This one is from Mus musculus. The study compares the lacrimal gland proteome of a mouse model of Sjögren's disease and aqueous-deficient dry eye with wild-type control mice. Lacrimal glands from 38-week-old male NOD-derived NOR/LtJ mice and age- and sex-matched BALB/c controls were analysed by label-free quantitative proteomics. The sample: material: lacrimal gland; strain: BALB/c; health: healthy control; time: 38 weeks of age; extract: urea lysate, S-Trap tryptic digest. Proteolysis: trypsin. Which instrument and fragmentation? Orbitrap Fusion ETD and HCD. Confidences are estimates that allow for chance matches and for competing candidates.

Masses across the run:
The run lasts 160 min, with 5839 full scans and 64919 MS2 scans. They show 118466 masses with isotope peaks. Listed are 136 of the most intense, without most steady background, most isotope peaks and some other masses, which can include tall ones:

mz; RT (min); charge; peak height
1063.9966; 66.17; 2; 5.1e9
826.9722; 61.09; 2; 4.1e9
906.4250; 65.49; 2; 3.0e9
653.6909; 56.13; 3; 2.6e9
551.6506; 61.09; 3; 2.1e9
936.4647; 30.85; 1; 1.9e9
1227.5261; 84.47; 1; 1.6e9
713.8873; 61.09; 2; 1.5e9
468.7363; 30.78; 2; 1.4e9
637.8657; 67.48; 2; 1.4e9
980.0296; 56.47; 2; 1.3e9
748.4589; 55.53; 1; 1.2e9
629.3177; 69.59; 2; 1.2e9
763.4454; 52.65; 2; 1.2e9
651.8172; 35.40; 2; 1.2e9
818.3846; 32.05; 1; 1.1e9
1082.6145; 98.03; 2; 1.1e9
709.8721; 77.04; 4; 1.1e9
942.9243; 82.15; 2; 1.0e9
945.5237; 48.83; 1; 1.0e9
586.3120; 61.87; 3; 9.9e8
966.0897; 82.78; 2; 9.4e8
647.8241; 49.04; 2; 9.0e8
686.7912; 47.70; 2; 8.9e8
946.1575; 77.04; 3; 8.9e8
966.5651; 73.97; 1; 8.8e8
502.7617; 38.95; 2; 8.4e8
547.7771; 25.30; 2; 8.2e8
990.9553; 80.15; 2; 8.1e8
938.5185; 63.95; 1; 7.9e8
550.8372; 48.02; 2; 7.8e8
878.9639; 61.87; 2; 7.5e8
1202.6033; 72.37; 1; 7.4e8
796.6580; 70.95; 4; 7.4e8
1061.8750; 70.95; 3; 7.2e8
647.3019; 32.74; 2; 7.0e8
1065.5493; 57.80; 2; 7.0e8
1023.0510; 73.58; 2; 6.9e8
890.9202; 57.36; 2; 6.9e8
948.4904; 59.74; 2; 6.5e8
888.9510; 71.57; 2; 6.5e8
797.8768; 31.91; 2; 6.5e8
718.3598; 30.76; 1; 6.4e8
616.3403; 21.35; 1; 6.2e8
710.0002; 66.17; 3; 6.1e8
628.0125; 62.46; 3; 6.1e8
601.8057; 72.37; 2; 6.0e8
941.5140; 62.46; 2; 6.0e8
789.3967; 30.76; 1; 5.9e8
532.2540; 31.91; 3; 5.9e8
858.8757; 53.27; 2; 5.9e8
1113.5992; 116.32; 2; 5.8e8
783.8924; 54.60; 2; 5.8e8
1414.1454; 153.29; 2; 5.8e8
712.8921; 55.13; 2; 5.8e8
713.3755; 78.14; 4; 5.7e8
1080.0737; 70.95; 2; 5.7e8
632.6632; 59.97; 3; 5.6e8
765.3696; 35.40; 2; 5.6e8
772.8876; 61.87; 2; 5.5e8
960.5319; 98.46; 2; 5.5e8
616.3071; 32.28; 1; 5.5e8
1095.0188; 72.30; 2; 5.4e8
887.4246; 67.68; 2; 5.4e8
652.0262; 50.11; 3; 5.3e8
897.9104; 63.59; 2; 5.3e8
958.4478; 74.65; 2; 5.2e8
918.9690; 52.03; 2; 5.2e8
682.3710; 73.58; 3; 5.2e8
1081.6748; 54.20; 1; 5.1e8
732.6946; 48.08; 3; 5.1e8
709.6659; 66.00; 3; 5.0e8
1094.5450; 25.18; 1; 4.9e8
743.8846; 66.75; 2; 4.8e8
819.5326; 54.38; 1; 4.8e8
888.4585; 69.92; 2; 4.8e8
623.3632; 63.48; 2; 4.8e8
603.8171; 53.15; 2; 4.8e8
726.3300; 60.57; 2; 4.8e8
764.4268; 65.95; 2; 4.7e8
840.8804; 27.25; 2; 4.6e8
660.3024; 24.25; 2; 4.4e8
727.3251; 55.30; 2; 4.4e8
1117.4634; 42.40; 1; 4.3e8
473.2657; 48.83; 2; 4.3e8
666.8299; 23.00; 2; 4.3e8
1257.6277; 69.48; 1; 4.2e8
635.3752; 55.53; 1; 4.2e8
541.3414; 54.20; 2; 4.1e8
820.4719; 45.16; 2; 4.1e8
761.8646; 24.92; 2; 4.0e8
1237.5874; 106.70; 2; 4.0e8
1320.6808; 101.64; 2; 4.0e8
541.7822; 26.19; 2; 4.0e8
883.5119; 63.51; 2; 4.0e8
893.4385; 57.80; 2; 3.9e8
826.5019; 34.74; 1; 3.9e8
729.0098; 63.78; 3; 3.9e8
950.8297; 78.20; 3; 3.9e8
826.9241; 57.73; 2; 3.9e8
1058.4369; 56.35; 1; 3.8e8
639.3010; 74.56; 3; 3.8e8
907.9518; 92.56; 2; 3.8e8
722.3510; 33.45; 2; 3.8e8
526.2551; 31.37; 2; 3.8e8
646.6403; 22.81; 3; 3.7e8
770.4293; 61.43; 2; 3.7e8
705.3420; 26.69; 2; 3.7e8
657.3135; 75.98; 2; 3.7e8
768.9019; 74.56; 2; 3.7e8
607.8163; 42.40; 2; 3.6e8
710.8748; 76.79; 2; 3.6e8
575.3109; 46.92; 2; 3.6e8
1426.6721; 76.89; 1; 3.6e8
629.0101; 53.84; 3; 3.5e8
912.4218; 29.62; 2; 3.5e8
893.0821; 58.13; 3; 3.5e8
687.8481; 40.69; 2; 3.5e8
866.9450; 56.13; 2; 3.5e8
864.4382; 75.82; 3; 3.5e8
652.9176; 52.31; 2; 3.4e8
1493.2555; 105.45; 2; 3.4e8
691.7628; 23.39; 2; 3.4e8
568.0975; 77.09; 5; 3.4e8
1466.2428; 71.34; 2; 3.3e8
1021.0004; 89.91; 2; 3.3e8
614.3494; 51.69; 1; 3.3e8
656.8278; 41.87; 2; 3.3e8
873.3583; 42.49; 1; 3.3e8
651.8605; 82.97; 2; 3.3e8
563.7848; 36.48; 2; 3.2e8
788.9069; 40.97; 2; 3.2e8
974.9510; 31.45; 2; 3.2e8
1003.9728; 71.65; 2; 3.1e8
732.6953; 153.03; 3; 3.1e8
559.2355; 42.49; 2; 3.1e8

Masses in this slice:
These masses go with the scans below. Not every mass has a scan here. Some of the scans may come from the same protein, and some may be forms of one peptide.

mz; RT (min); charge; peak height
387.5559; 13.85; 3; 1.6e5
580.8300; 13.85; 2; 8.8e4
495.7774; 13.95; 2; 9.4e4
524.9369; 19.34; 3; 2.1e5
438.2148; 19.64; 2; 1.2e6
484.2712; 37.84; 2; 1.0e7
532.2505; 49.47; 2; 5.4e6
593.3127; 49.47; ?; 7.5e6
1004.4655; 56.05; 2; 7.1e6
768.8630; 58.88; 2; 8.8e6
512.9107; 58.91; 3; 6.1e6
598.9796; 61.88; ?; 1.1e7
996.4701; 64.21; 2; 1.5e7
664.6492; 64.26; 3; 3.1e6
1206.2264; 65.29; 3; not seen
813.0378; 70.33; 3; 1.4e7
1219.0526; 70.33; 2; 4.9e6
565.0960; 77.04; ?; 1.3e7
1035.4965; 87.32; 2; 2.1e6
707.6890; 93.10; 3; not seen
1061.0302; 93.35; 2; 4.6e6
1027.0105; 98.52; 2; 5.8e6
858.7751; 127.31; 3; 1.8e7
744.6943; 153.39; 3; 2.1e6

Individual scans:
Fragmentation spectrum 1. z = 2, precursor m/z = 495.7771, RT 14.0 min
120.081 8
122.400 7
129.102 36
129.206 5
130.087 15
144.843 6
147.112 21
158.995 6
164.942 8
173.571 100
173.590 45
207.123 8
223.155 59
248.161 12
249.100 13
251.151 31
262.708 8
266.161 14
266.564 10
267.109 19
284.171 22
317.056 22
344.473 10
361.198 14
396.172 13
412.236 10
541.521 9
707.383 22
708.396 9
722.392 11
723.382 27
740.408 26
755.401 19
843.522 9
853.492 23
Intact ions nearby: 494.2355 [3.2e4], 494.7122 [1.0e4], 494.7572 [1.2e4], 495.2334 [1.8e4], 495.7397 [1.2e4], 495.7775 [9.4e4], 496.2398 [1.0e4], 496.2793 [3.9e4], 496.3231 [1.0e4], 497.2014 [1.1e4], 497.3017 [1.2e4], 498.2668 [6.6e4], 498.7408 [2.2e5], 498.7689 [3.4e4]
Interpretation: HIQTVQHK - confident
Ion assignments: {"y1": 147.112, "y2": 284.171, "y3": 412.236, "y6": 740.408, "y7": 853.492, "b2": 251.151, "b6": 707.383, "y1-H2O": 129.102, "y1-NH3": 130.087, "y2-H2O": 266.161, "y6-H2O": 722.392, "y6-NH3": 723.382, "b3-H2O": 361.198, "a2": 223.155}

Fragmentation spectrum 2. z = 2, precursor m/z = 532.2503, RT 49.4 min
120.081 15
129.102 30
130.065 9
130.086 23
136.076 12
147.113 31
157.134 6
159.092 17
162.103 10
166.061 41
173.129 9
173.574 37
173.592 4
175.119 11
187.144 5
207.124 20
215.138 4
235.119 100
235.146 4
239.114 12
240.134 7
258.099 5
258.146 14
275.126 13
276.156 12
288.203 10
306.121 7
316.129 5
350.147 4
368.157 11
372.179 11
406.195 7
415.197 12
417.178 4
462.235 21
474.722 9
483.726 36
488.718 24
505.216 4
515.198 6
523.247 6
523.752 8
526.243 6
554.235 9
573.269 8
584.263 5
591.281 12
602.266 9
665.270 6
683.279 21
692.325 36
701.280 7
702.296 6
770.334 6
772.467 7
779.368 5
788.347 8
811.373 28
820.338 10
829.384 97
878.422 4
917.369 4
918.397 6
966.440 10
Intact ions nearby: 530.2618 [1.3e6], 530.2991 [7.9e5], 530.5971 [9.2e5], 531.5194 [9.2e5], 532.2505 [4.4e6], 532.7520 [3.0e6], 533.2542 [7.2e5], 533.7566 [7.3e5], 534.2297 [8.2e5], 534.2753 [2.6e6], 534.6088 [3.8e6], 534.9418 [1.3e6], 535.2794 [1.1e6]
Interpretation: PHHTEWEK - confident
Ion assignments: {"y1": 147.113, "y2": 276.156, "y3": 462.235, "y4": 591.281, "y5": 692.325, "y6": 829.384, "y6++": 415.197, "y7": 966.440, "y7++": 483.726, "b2": 235.119, "b3": 372.179, "b5": 602.266, "b6": 788.347, "y1-H2O": 129.102, "y1-NH3": 130.086, "y2-H2O": 258.146, "y4-H2O": 573.269, "y6-H2O": 811.373, "y6-H2O++": 406.195, "y7-H2O++": 474.722, "b5-H2O": 584.263, "b6-H2O": 770.334, "a2": 207.124, "p-H2O++": 523.247, "int(HT)": 239.114, "int(HH)": 275.126, "int(EW)": 316.129, "int(HTE-H2O)": 350.147, "int(HTE)": 368.157, "int(TEW)": 417.178, "int(HHTE)": 505.216, "int(HTEW)": 554.235, "W immonium": 159.092, "p-H2O++ isotope": 523.752}

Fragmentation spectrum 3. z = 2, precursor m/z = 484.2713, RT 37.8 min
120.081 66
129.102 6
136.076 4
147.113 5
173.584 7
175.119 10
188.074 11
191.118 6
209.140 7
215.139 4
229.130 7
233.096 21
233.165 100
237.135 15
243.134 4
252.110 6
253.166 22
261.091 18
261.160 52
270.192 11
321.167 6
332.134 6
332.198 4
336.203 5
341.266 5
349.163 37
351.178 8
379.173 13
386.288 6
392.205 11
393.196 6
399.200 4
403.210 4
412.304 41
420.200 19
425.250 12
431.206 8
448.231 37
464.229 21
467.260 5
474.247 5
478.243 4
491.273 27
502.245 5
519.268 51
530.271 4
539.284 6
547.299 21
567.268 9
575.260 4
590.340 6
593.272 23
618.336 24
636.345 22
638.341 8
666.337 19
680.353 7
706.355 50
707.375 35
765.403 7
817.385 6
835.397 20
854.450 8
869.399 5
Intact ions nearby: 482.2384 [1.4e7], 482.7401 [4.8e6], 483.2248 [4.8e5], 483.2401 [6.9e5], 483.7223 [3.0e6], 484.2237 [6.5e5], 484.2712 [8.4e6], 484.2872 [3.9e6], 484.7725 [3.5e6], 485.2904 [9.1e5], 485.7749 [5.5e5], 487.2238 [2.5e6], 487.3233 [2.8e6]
Interpretation: IFAPNHVVA - confident
Ion assignments: {"y4": 425.250, "y5": 539.284, "y6": 636.345, "y7": 707.375, "y8": 854.450, "b2": 261.160, "b3": 332.198, "b6": 680.353, "a2": 233.165, "int(HVV)": 336.203, "int(PNH)": 349.163, "int(NHV)": 351.178, "int(APNH)": 420.200, "int(PNHV)": 448.231, "int(PNHVV)": 547.299, "F immonium": 120.081}

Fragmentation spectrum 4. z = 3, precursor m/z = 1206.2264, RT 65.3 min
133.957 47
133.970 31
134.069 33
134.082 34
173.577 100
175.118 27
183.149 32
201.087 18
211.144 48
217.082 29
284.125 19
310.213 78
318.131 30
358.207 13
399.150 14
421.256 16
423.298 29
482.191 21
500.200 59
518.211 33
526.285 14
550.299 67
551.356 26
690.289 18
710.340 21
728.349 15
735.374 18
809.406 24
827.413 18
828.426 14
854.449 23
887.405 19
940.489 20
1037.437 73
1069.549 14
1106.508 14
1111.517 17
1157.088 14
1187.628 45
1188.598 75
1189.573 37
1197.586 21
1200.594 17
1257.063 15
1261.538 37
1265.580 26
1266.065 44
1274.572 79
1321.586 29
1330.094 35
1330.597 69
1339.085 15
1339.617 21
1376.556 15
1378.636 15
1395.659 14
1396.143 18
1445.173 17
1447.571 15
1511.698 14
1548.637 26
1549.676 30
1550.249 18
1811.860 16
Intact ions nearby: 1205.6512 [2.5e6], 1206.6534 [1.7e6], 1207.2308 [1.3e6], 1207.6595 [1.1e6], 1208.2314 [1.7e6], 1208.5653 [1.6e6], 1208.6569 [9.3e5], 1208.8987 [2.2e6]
Interpretation: EATDTPIVIQ[Deamidated]PASATETTQLTADSHPSYHTDGFN - fairly confident / EATDTPIVIQPASATETTQLTADSHPSYHTDGFN as its M+1 isotope - doubtful
The extra dalton could be deamidation or an isotope peak.
Ion assignments under the best match: {"y6": 690.289, "y9": 1037.437, "y11": 1261.538, "y12": 1376.556, "y13": 1447.571, "y14": 1548.637, "y24++": 1274.572, "y25++": 1339.085, "y27++": 1445.173, "y29++": 1550.249, "b2": 201.087, "b5": 518.211, "b7": 728.349, "b8": 827.413, "b9": 940.489, "b10": 1069.549, "y24-H2O++": 1265.580, "y24-NH3++": 1266.065, "y25-H2O++": 1330.094, "y25-NH3++": 1330.597, "b3-H2O": 284.125, "b4-H2O": 399.150, "b5-H2O": 500.200, "b7-H2O": 710.340, "b8-H2O": 809.406, "int(PIV)": 310.213, "int(TDT)": 318.131, "int(PIVI)": 423.298}

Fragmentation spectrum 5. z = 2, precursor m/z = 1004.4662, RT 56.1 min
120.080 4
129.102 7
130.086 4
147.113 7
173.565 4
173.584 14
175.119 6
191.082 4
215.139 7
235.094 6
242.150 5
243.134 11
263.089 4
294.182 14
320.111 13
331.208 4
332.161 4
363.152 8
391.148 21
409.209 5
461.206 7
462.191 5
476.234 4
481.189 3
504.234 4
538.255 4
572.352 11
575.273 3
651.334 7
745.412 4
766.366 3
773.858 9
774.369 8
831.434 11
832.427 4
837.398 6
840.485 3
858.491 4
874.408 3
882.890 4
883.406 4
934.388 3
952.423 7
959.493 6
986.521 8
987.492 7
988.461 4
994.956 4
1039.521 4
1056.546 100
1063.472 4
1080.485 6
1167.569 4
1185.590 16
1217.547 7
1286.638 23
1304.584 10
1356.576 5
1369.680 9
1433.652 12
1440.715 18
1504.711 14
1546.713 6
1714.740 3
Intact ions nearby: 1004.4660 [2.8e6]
Interpretation: C[Methylthio]IGAIAM[Oxidation]TEPGAGSDLQGVR - confident
Ion assignments: {"y1": 175.119, "y3": 331.208, "y5": 572.352, "y8": 831.434, "y10": 959.493, "y11": 1056.546, "y12": 1185.590, "y13": 1286.638, "y15": 1504.711, "b2": 263.089, "b3": 320.111, "b4": 391.148, "b5": 504.234, "b6": 575.273, "y11-NH3": 1039.521, "y12-H2O": 1167.569, "y14-CH4SO": 1369.680, "y15-CH4SO": 1440.715, "b9-H2O": 934.388, "a2": 235.094, "a4": 363.152, "a5": 476.234, "int(LQ)": 242.150}

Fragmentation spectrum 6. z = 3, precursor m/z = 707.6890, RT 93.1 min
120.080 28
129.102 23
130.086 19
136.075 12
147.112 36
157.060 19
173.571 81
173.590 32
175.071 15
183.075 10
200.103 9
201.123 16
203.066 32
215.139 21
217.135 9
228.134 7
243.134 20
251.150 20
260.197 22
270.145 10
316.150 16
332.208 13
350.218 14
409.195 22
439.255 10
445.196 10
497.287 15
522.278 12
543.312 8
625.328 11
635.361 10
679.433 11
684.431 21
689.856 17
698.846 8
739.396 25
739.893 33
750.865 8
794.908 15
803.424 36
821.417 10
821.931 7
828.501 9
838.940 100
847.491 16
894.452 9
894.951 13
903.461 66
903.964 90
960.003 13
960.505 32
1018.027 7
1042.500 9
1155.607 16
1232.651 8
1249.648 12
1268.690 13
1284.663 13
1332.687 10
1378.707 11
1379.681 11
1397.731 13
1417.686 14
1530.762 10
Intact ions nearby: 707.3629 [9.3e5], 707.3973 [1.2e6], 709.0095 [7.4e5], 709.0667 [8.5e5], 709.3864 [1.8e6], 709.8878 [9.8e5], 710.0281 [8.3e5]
Interpretation: SDLEAQVESLREELLC[Methylthio]LK - confident
Ion assignments: {"y1": 147.112, "y2": 260.197, "y3": 409.195, "y4": 522.278, "y5": 635.361, "y10": 1249.648, "y10++": 625.328, "y11": 1378.707, "y11++": 689.856, "y12++": 739.396, "y13++": 803.424, "y14++": 838.940, "y15++": 903.461, "y16++": 960.003, "b2": 203.066, "b3": 316.150, "b4": 445.196, "y1-H2O": 129.102, "y1-NH3": 130.086, "y10-NH3": 1232.651, "y13-NH3++": 794.908, "y15-H2O++": 894.452, "y15-NH3++": 894.951, "a2": 175.071, "int(AQ)": 200.103, "int(SL)": 201.123, "int(LE-CO)": 215.139, "int(QV)": 228.134, "int(LE)": 243.134, "y12++ isotope": 739.893, "y15++ isotope": 903.964}

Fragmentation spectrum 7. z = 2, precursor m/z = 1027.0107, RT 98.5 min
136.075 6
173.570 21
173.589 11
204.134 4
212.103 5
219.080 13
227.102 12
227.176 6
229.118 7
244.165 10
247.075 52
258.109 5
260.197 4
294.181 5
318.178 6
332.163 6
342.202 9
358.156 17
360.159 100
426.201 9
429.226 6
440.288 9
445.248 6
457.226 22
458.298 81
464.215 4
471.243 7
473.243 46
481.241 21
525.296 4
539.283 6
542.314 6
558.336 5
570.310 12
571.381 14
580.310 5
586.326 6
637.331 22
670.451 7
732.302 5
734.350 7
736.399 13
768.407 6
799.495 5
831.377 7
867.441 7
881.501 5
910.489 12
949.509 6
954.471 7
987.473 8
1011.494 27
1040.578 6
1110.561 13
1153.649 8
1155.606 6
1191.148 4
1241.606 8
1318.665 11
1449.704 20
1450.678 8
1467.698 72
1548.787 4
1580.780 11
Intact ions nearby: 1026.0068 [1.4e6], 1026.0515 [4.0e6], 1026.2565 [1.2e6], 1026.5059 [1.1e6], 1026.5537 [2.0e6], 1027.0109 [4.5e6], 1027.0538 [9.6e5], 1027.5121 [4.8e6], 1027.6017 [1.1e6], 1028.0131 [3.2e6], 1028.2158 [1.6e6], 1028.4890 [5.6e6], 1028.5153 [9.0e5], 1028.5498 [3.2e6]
Interpretation: DMIILPEMVGSMVGVYNGK - confident
Ion assignments: {"y2": 204.134, "y3": 318.178, "y4": 481.241, "y5": 580.310, "y6": 637.331, "y7": 736.399, "y8": 867.441, "y9": 954.471, "y10": 1011.494, "y11": 1110.561, "y12": 1241.606, "y14": 1467.698, "y14++": 734.350, "y15": 1580.780, "b2": 247.075, "b3": 360.159, "b4": 473.243, "b5": 586.326, "y4-NH3": 464.215, "y14-NH3": 1450.678, "a2": 219.080, "a3": 332.163, "a4": 445.248, "a5": 558.336, "int(PE)": 227.102, "int(II)": 227.176, "Y immonium": 136.075}

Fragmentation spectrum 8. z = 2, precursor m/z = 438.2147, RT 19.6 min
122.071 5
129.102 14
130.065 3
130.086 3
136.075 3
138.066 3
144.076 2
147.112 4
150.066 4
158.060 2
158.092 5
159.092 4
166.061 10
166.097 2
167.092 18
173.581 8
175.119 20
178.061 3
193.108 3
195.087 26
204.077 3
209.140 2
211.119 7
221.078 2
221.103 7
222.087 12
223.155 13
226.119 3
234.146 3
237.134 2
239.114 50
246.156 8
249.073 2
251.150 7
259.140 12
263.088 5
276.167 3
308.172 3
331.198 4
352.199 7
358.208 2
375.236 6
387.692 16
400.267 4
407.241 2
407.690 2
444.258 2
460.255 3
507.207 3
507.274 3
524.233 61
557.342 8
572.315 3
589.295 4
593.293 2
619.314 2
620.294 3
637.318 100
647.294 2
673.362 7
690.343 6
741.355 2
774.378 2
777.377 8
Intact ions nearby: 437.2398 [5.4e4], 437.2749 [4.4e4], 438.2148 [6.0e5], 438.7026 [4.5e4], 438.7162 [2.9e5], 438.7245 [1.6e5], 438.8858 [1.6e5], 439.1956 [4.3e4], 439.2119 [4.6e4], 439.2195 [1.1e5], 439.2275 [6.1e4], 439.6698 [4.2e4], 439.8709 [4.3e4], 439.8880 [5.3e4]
Interpretation: THIC[Methylthio]VTR - confident
Ion assignments: {"y1": 175.119, "y2": 276.167, "y3": 375.236, "y4": 524.233, "y5": 637.318, "y6": 774.378, "y6++": 387.692, "b2": 239.114, "b3": 352.199, "y1-NH3": 158.092, "y2-NH3": 259.140, "y3-NH3": 358.208, "y4-NH3": 507.207, "y5-NH3": 620.294, "b2-H2O": 221.103, "a2": 211.119, "int(C[Methylthio]V-CO)": 221.078, "int(HI-CO)": 223.155, "int(C[Methylthio]V)": 249.073, "int(HI)": 251.150, "int(IC[Methylthio])": 263.088}
Probably co-isolated: VSTEVDAR, 2+, precursor 438.72. Ions: y2 246.156, y4 460.255, y5 589.295, y6 690.343, y7 777.377

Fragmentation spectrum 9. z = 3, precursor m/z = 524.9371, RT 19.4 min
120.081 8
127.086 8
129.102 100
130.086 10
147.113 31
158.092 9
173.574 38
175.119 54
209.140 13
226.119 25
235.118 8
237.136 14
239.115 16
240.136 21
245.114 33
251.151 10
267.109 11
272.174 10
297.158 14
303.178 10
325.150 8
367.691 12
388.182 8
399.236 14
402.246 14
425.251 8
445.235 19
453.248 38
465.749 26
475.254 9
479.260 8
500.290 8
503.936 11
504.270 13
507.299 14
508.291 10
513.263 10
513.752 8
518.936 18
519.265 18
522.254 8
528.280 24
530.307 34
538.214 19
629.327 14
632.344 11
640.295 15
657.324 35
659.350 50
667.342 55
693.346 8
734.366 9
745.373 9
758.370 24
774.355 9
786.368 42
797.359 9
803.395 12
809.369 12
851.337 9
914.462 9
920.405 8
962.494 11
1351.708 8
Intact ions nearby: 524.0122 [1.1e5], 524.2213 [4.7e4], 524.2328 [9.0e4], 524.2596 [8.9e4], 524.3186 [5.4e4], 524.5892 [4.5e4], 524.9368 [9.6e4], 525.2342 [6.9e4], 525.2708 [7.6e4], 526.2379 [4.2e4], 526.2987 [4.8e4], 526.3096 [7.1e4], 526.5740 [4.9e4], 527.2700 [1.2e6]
Interpretation: RLEEEEKEQVQR - confident
Ion assignments: {"y1": 175.119, "y2": 303.178, "y3": 402.246, "y4": 530.307, "y5": 659.350, "b3": 399.236, "b4": 528.280, "b5": 657.324, "b6": 786.368, "b7": 914.462, "b8++": 522.254, "y1-NH3": 158.092, "b2-NH3++": 127.086, "b5-NH3": 640.295, "a5": 629.327, "a6": 758.370, "p-H2O+++": 518.936, "p-NH3+++": 519.265}

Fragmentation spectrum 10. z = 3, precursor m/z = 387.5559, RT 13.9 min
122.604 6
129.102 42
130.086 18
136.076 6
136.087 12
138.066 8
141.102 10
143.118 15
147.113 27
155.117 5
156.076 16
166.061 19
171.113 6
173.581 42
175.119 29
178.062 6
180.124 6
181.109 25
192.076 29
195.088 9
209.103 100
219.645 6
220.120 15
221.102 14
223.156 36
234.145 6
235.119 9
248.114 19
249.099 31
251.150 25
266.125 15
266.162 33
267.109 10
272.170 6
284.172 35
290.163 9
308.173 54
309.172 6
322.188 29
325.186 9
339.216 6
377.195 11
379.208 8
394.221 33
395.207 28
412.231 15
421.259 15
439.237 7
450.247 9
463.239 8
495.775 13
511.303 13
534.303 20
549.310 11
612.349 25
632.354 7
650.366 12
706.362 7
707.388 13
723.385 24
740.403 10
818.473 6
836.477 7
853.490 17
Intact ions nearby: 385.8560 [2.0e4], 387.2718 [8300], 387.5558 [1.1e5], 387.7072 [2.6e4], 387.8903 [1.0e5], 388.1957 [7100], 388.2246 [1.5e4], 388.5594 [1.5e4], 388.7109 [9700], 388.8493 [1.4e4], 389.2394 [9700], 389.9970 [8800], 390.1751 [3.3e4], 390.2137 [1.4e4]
Compared with scan 1, this peptide measures about 170.11 Da heavier. Shared peaks include that scan's y1, y2, y3, y6 and y7. Shifted by that mass: scan 1's b2 to 421.259 (b4 here).
Interpretation: VAHIQTVQHK - confident
Ion assignments: {"y1": 147.113, "y2": 284.172, "y3": 412.231, "y4": 511.303, "y5": 612.349, "y6": 740.403, "y7": 853.490, "y8++": 495.775, "b2": 171.113, "b3": 308.173, "b4": 421.259, "b5": 549.310, "b6": 650.366, "y1-H2O": 129.102, "y1-NH3": 130.086, "y2-H2O": 266.162, "y3-H2O": 394.221, "y3-NH3": 395.207, "y6-NH3": 723.385, "y7-NH3": 836.477, "b3-H2O": 290.163, "b6-H2O": 632.354, "a2": 143.118, "int(AHI)": 322.188, "int(HIQ)": 379.208, "int(AHIQ)": 450.247}

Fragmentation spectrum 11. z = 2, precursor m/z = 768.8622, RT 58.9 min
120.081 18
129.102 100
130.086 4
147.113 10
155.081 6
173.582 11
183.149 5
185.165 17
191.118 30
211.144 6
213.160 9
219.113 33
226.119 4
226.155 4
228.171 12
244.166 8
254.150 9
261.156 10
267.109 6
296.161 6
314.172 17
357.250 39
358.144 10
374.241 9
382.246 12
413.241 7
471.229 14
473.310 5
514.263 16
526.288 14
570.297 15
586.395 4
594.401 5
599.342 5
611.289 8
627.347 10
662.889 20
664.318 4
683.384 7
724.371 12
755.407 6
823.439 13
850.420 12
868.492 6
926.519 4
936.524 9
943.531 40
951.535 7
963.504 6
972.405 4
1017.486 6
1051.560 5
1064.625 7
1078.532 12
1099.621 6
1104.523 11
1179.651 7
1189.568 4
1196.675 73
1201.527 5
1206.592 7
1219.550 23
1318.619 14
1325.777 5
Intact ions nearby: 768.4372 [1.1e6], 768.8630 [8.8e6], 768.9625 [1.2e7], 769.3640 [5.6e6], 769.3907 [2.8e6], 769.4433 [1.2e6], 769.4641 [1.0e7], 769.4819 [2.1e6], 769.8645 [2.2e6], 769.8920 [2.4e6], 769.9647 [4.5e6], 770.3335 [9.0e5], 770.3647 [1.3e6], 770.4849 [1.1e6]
Interpretation: AFVDSC[Methylthio]LQLHETK - confident
Ion assignments: {"y1": 147.113, "y4": 514.263, "y5": 627.347, "y6": 755.407, "y7": 868.492, "y8": 1017.486, "y9": 1104.523, "y10": 1219.550, "y11": 1318.619, "b2": 219.113, "y1-H2O": 129.102, "y1-NH3": 130.086, "y10-H2O": 1201.527, "a2": 191.118, "F immonium": 120.081}

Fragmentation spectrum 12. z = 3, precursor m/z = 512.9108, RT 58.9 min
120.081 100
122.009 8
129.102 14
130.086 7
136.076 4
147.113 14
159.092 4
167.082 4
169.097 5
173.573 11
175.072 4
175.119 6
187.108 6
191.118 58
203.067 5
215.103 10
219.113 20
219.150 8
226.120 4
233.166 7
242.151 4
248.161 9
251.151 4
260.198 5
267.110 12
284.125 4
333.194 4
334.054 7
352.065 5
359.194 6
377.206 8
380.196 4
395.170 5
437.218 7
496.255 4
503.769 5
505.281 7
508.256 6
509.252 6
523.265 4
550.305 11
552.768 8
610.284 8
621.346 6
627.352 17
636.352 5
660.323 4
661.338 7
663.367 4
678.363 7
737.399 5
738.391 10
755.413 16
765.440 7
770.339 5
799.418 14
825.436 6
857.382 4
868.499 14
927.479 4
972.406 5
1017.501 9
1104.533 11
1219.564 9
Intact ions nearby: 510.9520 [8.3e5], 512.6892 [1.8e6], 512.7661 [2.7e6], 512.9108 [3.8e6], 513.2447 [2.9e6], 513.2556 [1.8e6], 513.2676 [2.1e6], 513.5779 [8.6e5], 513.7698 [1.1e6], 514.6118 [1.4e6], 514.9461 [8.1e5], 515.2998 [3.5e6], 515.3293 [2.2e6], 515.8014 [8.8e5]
The same neutral mass as scan 11, in a different charge state and at about the same time. Shared peaks include that scan's b2, y1, y5, y6, y7, y8, y9 and y10.
Interpretation: AFVDSC[Methylthio]LQLHETK - confident
Ion assignments: {"y1": 147.113, "y2": 248.161, "y3": 377.206, "y5": 627.352, "y6": 755.413, "y7": 868.499, "y8": 1017.501, "y8++": 509.252, "y9": 1104.533, "y9++": 552.768, "y10": 1219.564, "y10++": 610.284, "b2": 219.113, "y1-H2O": 129.102, "y1-NH3": 130.086, "y3-H2O": 359.194, "y4-H2O": 496.255, "y6-H2O": 737.399, "y6-NH3": 738.391, "a2": 191.118, "int(DS-CO)": 175.072, "int(VD-CO)": 187.108, "int(DS)": 203.067, "int(VD)": 215.103, "int(LQ)": 242.151, "int(LH)": 251.151, "int(DSC[Methylthio]-H2O)": 334.054, "int(DSC[Methylthio])": 352.065, "int(LHE)": 380.196, "F immonium": 120.081}
Probably co-isolated: EHQLLC[Methylthio]C[Methylthio]S, 2+, precursor 512.69. Ions: b2 267.110, b3 395.170, b4 508.256, b5 621.346, b6 770.339

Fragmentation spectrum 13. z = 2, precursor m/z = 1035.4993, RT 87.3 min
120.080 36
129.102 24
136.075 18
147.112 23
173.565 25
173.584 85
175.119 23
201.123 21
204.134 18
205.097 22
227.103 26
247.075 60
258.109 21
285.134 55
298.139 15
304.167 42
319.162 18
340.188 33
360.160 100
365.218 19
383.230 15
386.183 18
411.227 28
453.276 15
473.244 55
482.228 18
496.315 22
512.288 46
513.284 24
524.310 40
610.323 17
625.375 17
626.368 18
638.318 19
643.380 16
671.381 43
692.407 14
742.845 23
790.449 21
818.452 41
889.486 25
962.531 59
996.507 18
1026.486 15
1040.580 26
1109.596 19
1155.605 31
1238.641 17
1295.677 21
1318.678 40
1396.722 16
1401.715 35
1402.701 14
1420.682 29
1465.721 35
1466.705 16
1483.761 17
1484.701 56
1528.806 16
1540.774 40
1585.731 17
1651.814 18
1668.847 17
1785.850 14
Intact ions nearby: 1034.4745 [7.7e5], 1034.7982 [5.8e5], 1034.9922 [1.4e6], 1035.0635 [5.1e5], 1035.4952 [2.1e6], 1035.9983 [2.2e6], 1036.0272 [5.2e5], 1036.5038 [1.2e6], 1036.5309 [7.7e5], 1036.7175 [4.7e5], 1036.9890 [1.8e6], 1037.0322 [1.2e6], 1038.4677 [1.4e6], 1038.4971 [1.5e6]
Relative to scan 7, this peptide measures about 16.98 Da heavier. Recurring here: that scan's b2, b3, b4 and y2. Moved by the same mass, divided by the ion's charge: that scan's y14 to 1484.701, y14++ to 742.845.
Interpretation: DMIILPEM[Oxidation]VGSMVGVYN[Deamidated]GK - tentative / DMIILPEMVGSM[Oxidation]VGVYN[Deamidated]GK - doubtful / DMIILP[Oxidation]EMVGSMVGVYN[Deamidated]GK - doubtful
Same sequence; the site is what is uncertain.
Ion assignments under the best match: {"y1": 147.112, "y2": 204.134, "y3": 319.162, "y4": 482.228, "y6": 638.318, "y14": 1484.701, "y14++": 742.845, "b2": 247.075, "b3": 360.160, "b4": 473.244, "y1-H2O": 129.102, "y14-CH4SO": 1420.682, "p-H2O++": 1026.486, "int(LPE)": 340.188, "Y immonium": 136.075}

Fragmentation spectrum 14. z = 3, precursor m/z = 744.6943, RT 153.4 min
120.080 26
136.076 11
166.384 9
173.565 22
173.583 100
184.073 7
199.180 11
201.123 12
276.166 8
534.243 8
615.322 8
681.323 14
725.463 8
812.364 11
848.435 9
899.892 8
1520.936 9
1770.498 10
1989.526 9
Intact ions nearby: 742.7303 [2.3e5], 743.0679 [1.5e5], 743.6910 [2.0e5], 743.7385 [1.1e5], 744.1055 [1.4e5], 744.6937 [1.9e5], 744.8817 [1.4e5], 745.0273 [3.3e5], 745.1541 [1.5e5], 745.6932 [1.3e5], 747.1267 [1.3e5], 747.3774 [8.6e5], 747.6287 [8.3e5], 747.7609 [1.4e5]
Interpretation: LLIAELAISAC[Methylthio]EFMFEETR - tentative
Ion assignments: {"y2": 276.166, "y4": 534.243, "y5": 681.323, "y6": 812.364, "a2": 199.180, "F immonium": 120.080}

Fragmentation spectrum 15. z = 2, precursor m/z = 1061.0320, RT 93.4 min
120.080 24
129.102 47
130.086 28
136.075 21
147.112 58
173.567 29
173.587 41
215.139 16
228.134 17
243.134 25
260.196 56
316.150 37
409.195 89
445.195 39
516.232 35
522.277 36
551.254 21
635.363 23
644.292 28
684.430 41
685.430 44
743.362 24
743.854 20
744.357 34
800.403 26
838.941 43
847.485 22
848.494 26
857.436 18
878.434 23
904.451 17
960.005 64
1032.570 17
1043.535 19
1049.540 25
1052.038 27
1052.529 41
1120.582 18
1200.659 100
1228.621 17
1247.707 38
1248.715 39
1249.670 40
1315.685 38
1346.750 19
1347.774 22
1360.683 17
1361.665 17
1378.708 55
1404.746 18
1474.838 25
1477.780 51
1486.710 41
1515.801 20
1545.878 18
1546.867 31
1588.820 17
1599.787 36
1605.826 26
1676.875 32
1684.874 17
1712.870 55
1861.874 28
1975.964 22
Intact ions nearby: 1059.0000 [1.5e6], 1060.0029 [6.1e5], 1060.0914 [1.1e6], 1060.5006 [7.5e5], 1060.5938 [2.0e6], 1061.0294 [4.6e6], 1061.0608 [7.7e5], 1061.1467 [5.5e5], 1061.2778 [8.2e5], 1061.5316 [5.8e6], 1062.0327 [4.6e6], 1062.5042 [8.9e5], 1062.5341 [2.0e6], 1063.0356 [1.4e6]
Same neutral mass as scan 6, at another charge and at about the same time. Shared peaks include that scan's y2, y3, y4, y5, y10, y11, y14++ and y16++.
Interpretation: SDLEAQVESLREELLC[Methylthio]LK - confident
Ion assignments: {"y1": 147.112, "y2": 260.196, "y3": 409.195, "y4": 522.277, "y5": 635.363, "y8": 1049.540, "y10": 1249.670, "y11": 1378.708, "y12": 1477.780, "y13": 1605.826, "y14": 1676.875, "y14++": 838.941, "y16++": 960.005, "b3": 316.150, "b4": 445.195, "b5": 516.232, "b6": 644.292, "b7": 743.362, "b11": 1228.621, "b13": 1486.710, "b13++": 743.854, "b14": 1599.787, "b14++": 800.403, "b15": 1712.870, "b16": 1861.874, "y1-H2O": 129.102, "y1-NH3": 130.086, "y11-H2O": 1360.683, "y11-NH3": 1361.665, "y13-NH3": 1588.820, "a15": 1684.874, "p-H2O++": 1052.038, "p-NH3++": 1052.529, "int(LE-CO)": 215.139, "int(QV)": 228.134, "int(LE)": 243.134, "b13++ isotope": 744.357}

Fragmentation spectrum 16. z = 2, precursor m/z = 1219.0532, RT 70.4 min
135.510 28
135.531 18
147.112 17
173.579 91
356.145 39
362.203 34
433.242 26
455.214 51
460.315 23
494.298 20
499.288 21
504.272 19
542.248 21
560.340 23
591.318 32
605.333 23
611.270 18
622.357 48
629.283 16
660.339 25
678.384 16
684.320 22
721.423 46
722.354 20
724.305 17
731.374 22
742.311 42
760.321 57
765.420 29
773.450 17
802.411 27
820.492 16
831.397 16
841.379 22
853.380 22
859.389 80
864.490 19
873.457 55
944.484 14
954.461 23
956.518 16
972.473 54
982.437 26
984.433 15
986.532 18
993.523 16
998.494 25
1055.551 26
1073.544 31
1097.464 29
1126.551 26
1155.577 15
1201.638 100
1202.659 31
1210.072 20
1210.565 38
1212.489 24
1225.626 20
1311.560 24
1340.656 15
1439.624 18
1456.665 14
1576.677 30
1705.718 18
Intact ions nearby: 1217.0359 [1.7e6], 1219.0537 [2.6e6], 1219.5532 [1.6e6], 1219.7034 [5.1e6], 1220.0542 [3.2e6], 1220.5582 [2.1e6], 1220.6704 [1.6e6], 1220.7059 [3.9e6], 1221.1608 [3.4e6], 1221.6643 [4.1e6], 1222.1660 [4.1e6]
Interpretation: ILQDYVEHQVDDEMMSAASQK - confident
Ion assignments: {"y1": 147.112, "y3": 362.203, "y4": 433.242, "y5": 504.272, "y6": 591.318, "y7": 722.354, "y8": 853.380, "y9": 982.437, "y10": 1097.464, "y11": 1212.489, "y12": 1311.560, "y13": 1439.624, "y14": 1576.677, "y15": 1705.718, "y17++": 984.433, "b8": 998.494, "b9": 1126.551, "b10": 1225.626, "b11": 1340.656, "p-H2O++": 1210.072, "p-H2O++ isotope": 1210.565}

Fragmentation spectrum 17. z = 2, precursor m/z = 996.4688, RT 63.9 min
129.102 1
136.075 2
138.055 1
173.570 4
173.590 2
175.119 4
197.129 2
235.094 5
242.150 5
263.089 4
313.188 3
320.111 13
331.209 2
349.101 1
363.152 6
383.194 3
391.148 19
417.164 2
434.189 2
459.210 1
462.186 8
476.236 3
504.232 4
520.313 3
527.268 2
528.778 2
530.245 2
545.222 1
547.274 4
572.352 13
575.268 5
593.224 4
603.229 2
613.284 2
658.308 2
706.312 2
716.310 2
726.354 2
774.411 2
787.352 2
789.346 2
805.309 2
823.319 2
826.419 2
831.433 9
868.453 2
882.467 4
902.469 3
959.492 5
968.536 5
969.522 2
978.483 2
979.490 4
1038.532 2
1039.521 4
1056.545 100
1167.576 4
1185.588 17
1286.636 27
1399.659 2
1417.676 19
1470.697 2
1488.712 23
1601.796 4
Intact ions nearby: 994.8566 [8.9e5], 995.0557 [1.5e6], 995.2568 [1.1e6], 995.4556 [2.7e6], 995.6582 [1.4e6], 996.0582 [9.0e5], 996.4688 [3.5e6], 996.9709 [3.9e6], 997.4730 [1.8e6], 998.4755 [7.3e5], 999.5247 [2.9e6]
Against scan 5, this peptide measures about 15.99 Da lighter. Shared peaks include that scan's y1, y3, y5, y8, y10, y11, y12 and y13. Shifted by that mass: that scan's y15 to 1488.712.
Interpretation: C[Methylthio]IGAIAMTEPGAGSDLQGVR - confident
Ion assignments: {"y1": 175.119, "y3": 331.209, "y5": 572.352, "y7": 774.411, "y8": 831.433, "y9": 902.469, "y10": 959.492, "y11": 1056.545, "y11++": 528.778, "y12": 1185.588, "y13": 1286.636, "y14": 1417.676, "y15": 1488.712, "y16": 1601.796, "b2": 263.089, "b3": 320.111, "b4": 391.148, "b5": 504.232, "b6": 575.268, "b7": 706.312, "y11-H2O": 1038.532, "y11-NH3": 1039.521, "y12-H2O": 1167.576, "y14-H2O": 1399.659, "y15-H2O": 1470.697, "b8-H2O": 789.346, "a2": 235.094, "a4": 363.152, "a5": 476.236, "a6": 547.274, "int(LQ)": 242.150, "int(GAIA)": 313.188}

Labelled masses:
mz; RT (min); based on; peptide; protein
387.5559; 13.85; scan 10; VAHIQTVQHK; Acadl
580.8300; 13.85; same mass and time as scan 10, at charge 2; VAHIQTVQHK; Acadl
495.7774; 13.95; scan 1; HIQTVQHK; Acadl
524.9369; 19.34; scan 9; RLEEEEKEQVQR; Kif16b
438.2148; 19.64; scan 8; THIC[Methylthio]VTR; Acadl
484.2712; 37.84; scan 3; IFAPNHVVA; Rpl18a
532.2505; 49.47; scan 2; PHHTEWEK; Acadl
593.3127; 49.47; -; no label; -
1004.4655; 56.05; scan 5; C[Methylthio]IGAIAM[Oxidation]TEPGAGSDLQGVR; Acadl
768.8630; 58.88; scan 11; AFVDSC[Methylthio]LQLHETK; Acadl
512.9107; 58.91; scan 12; AFVDSC[Methylthio]LQLHETK; Acadl
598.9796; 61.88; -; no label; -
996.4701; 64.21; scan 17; C[Methylthio]IGAIAMTEPGAGSDLQGVR; Acadl
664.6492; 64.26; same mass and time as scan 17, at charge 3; C[Methylthio]IGAIAMTEPGAGSDLQGVR; Acadl
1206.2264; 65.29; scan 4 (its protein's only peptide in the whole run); EATDTPIVIQ[Deamidated]PASATETTQLTADSHPSYHTDGFN; Dnajc5 (rests on one peptide)
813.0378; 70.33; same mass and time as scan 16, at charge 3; ILQDYVEHQVDDEMMSAASQK; Asns
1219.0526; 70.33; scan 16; ILQDYVEHQVDDEMMSAASQK; Asns
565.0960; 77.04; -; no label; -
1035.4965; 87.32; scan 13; DMIILPEM[Oxidation]VGSMVGVYN[Deamidated]GK (site uncertain); Rps15
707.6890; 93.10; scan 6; SDLEAQVESLREELLC[Methylthio]LK; Krt34 (or a close relative), a contaminant
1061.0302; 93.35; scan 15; SDLEAQVESLREELLC[Methylthio]LK; Krt34 (or a close relative), a contaminant
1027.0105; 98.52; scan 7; DMIILPEMVGSMVGVYNGK; Rps15
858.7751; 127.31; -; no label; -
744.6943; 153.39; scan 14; LLIAELAISAC[Methylthio]EFMFEETR (uncertain); Acadl, if the peptide is right

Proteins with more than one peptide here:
- Scans 1, 2, 5, 8, 10, 11, 12 and 17: 6 peptides of Long-chain specific acyl-CoA dehydrogenase, mitochondrial (Acadl, P51174). These scans cover residues 74-81, 166-185, 324-333 and 339-358 of its 430 residues. Scan 14 may belong here too.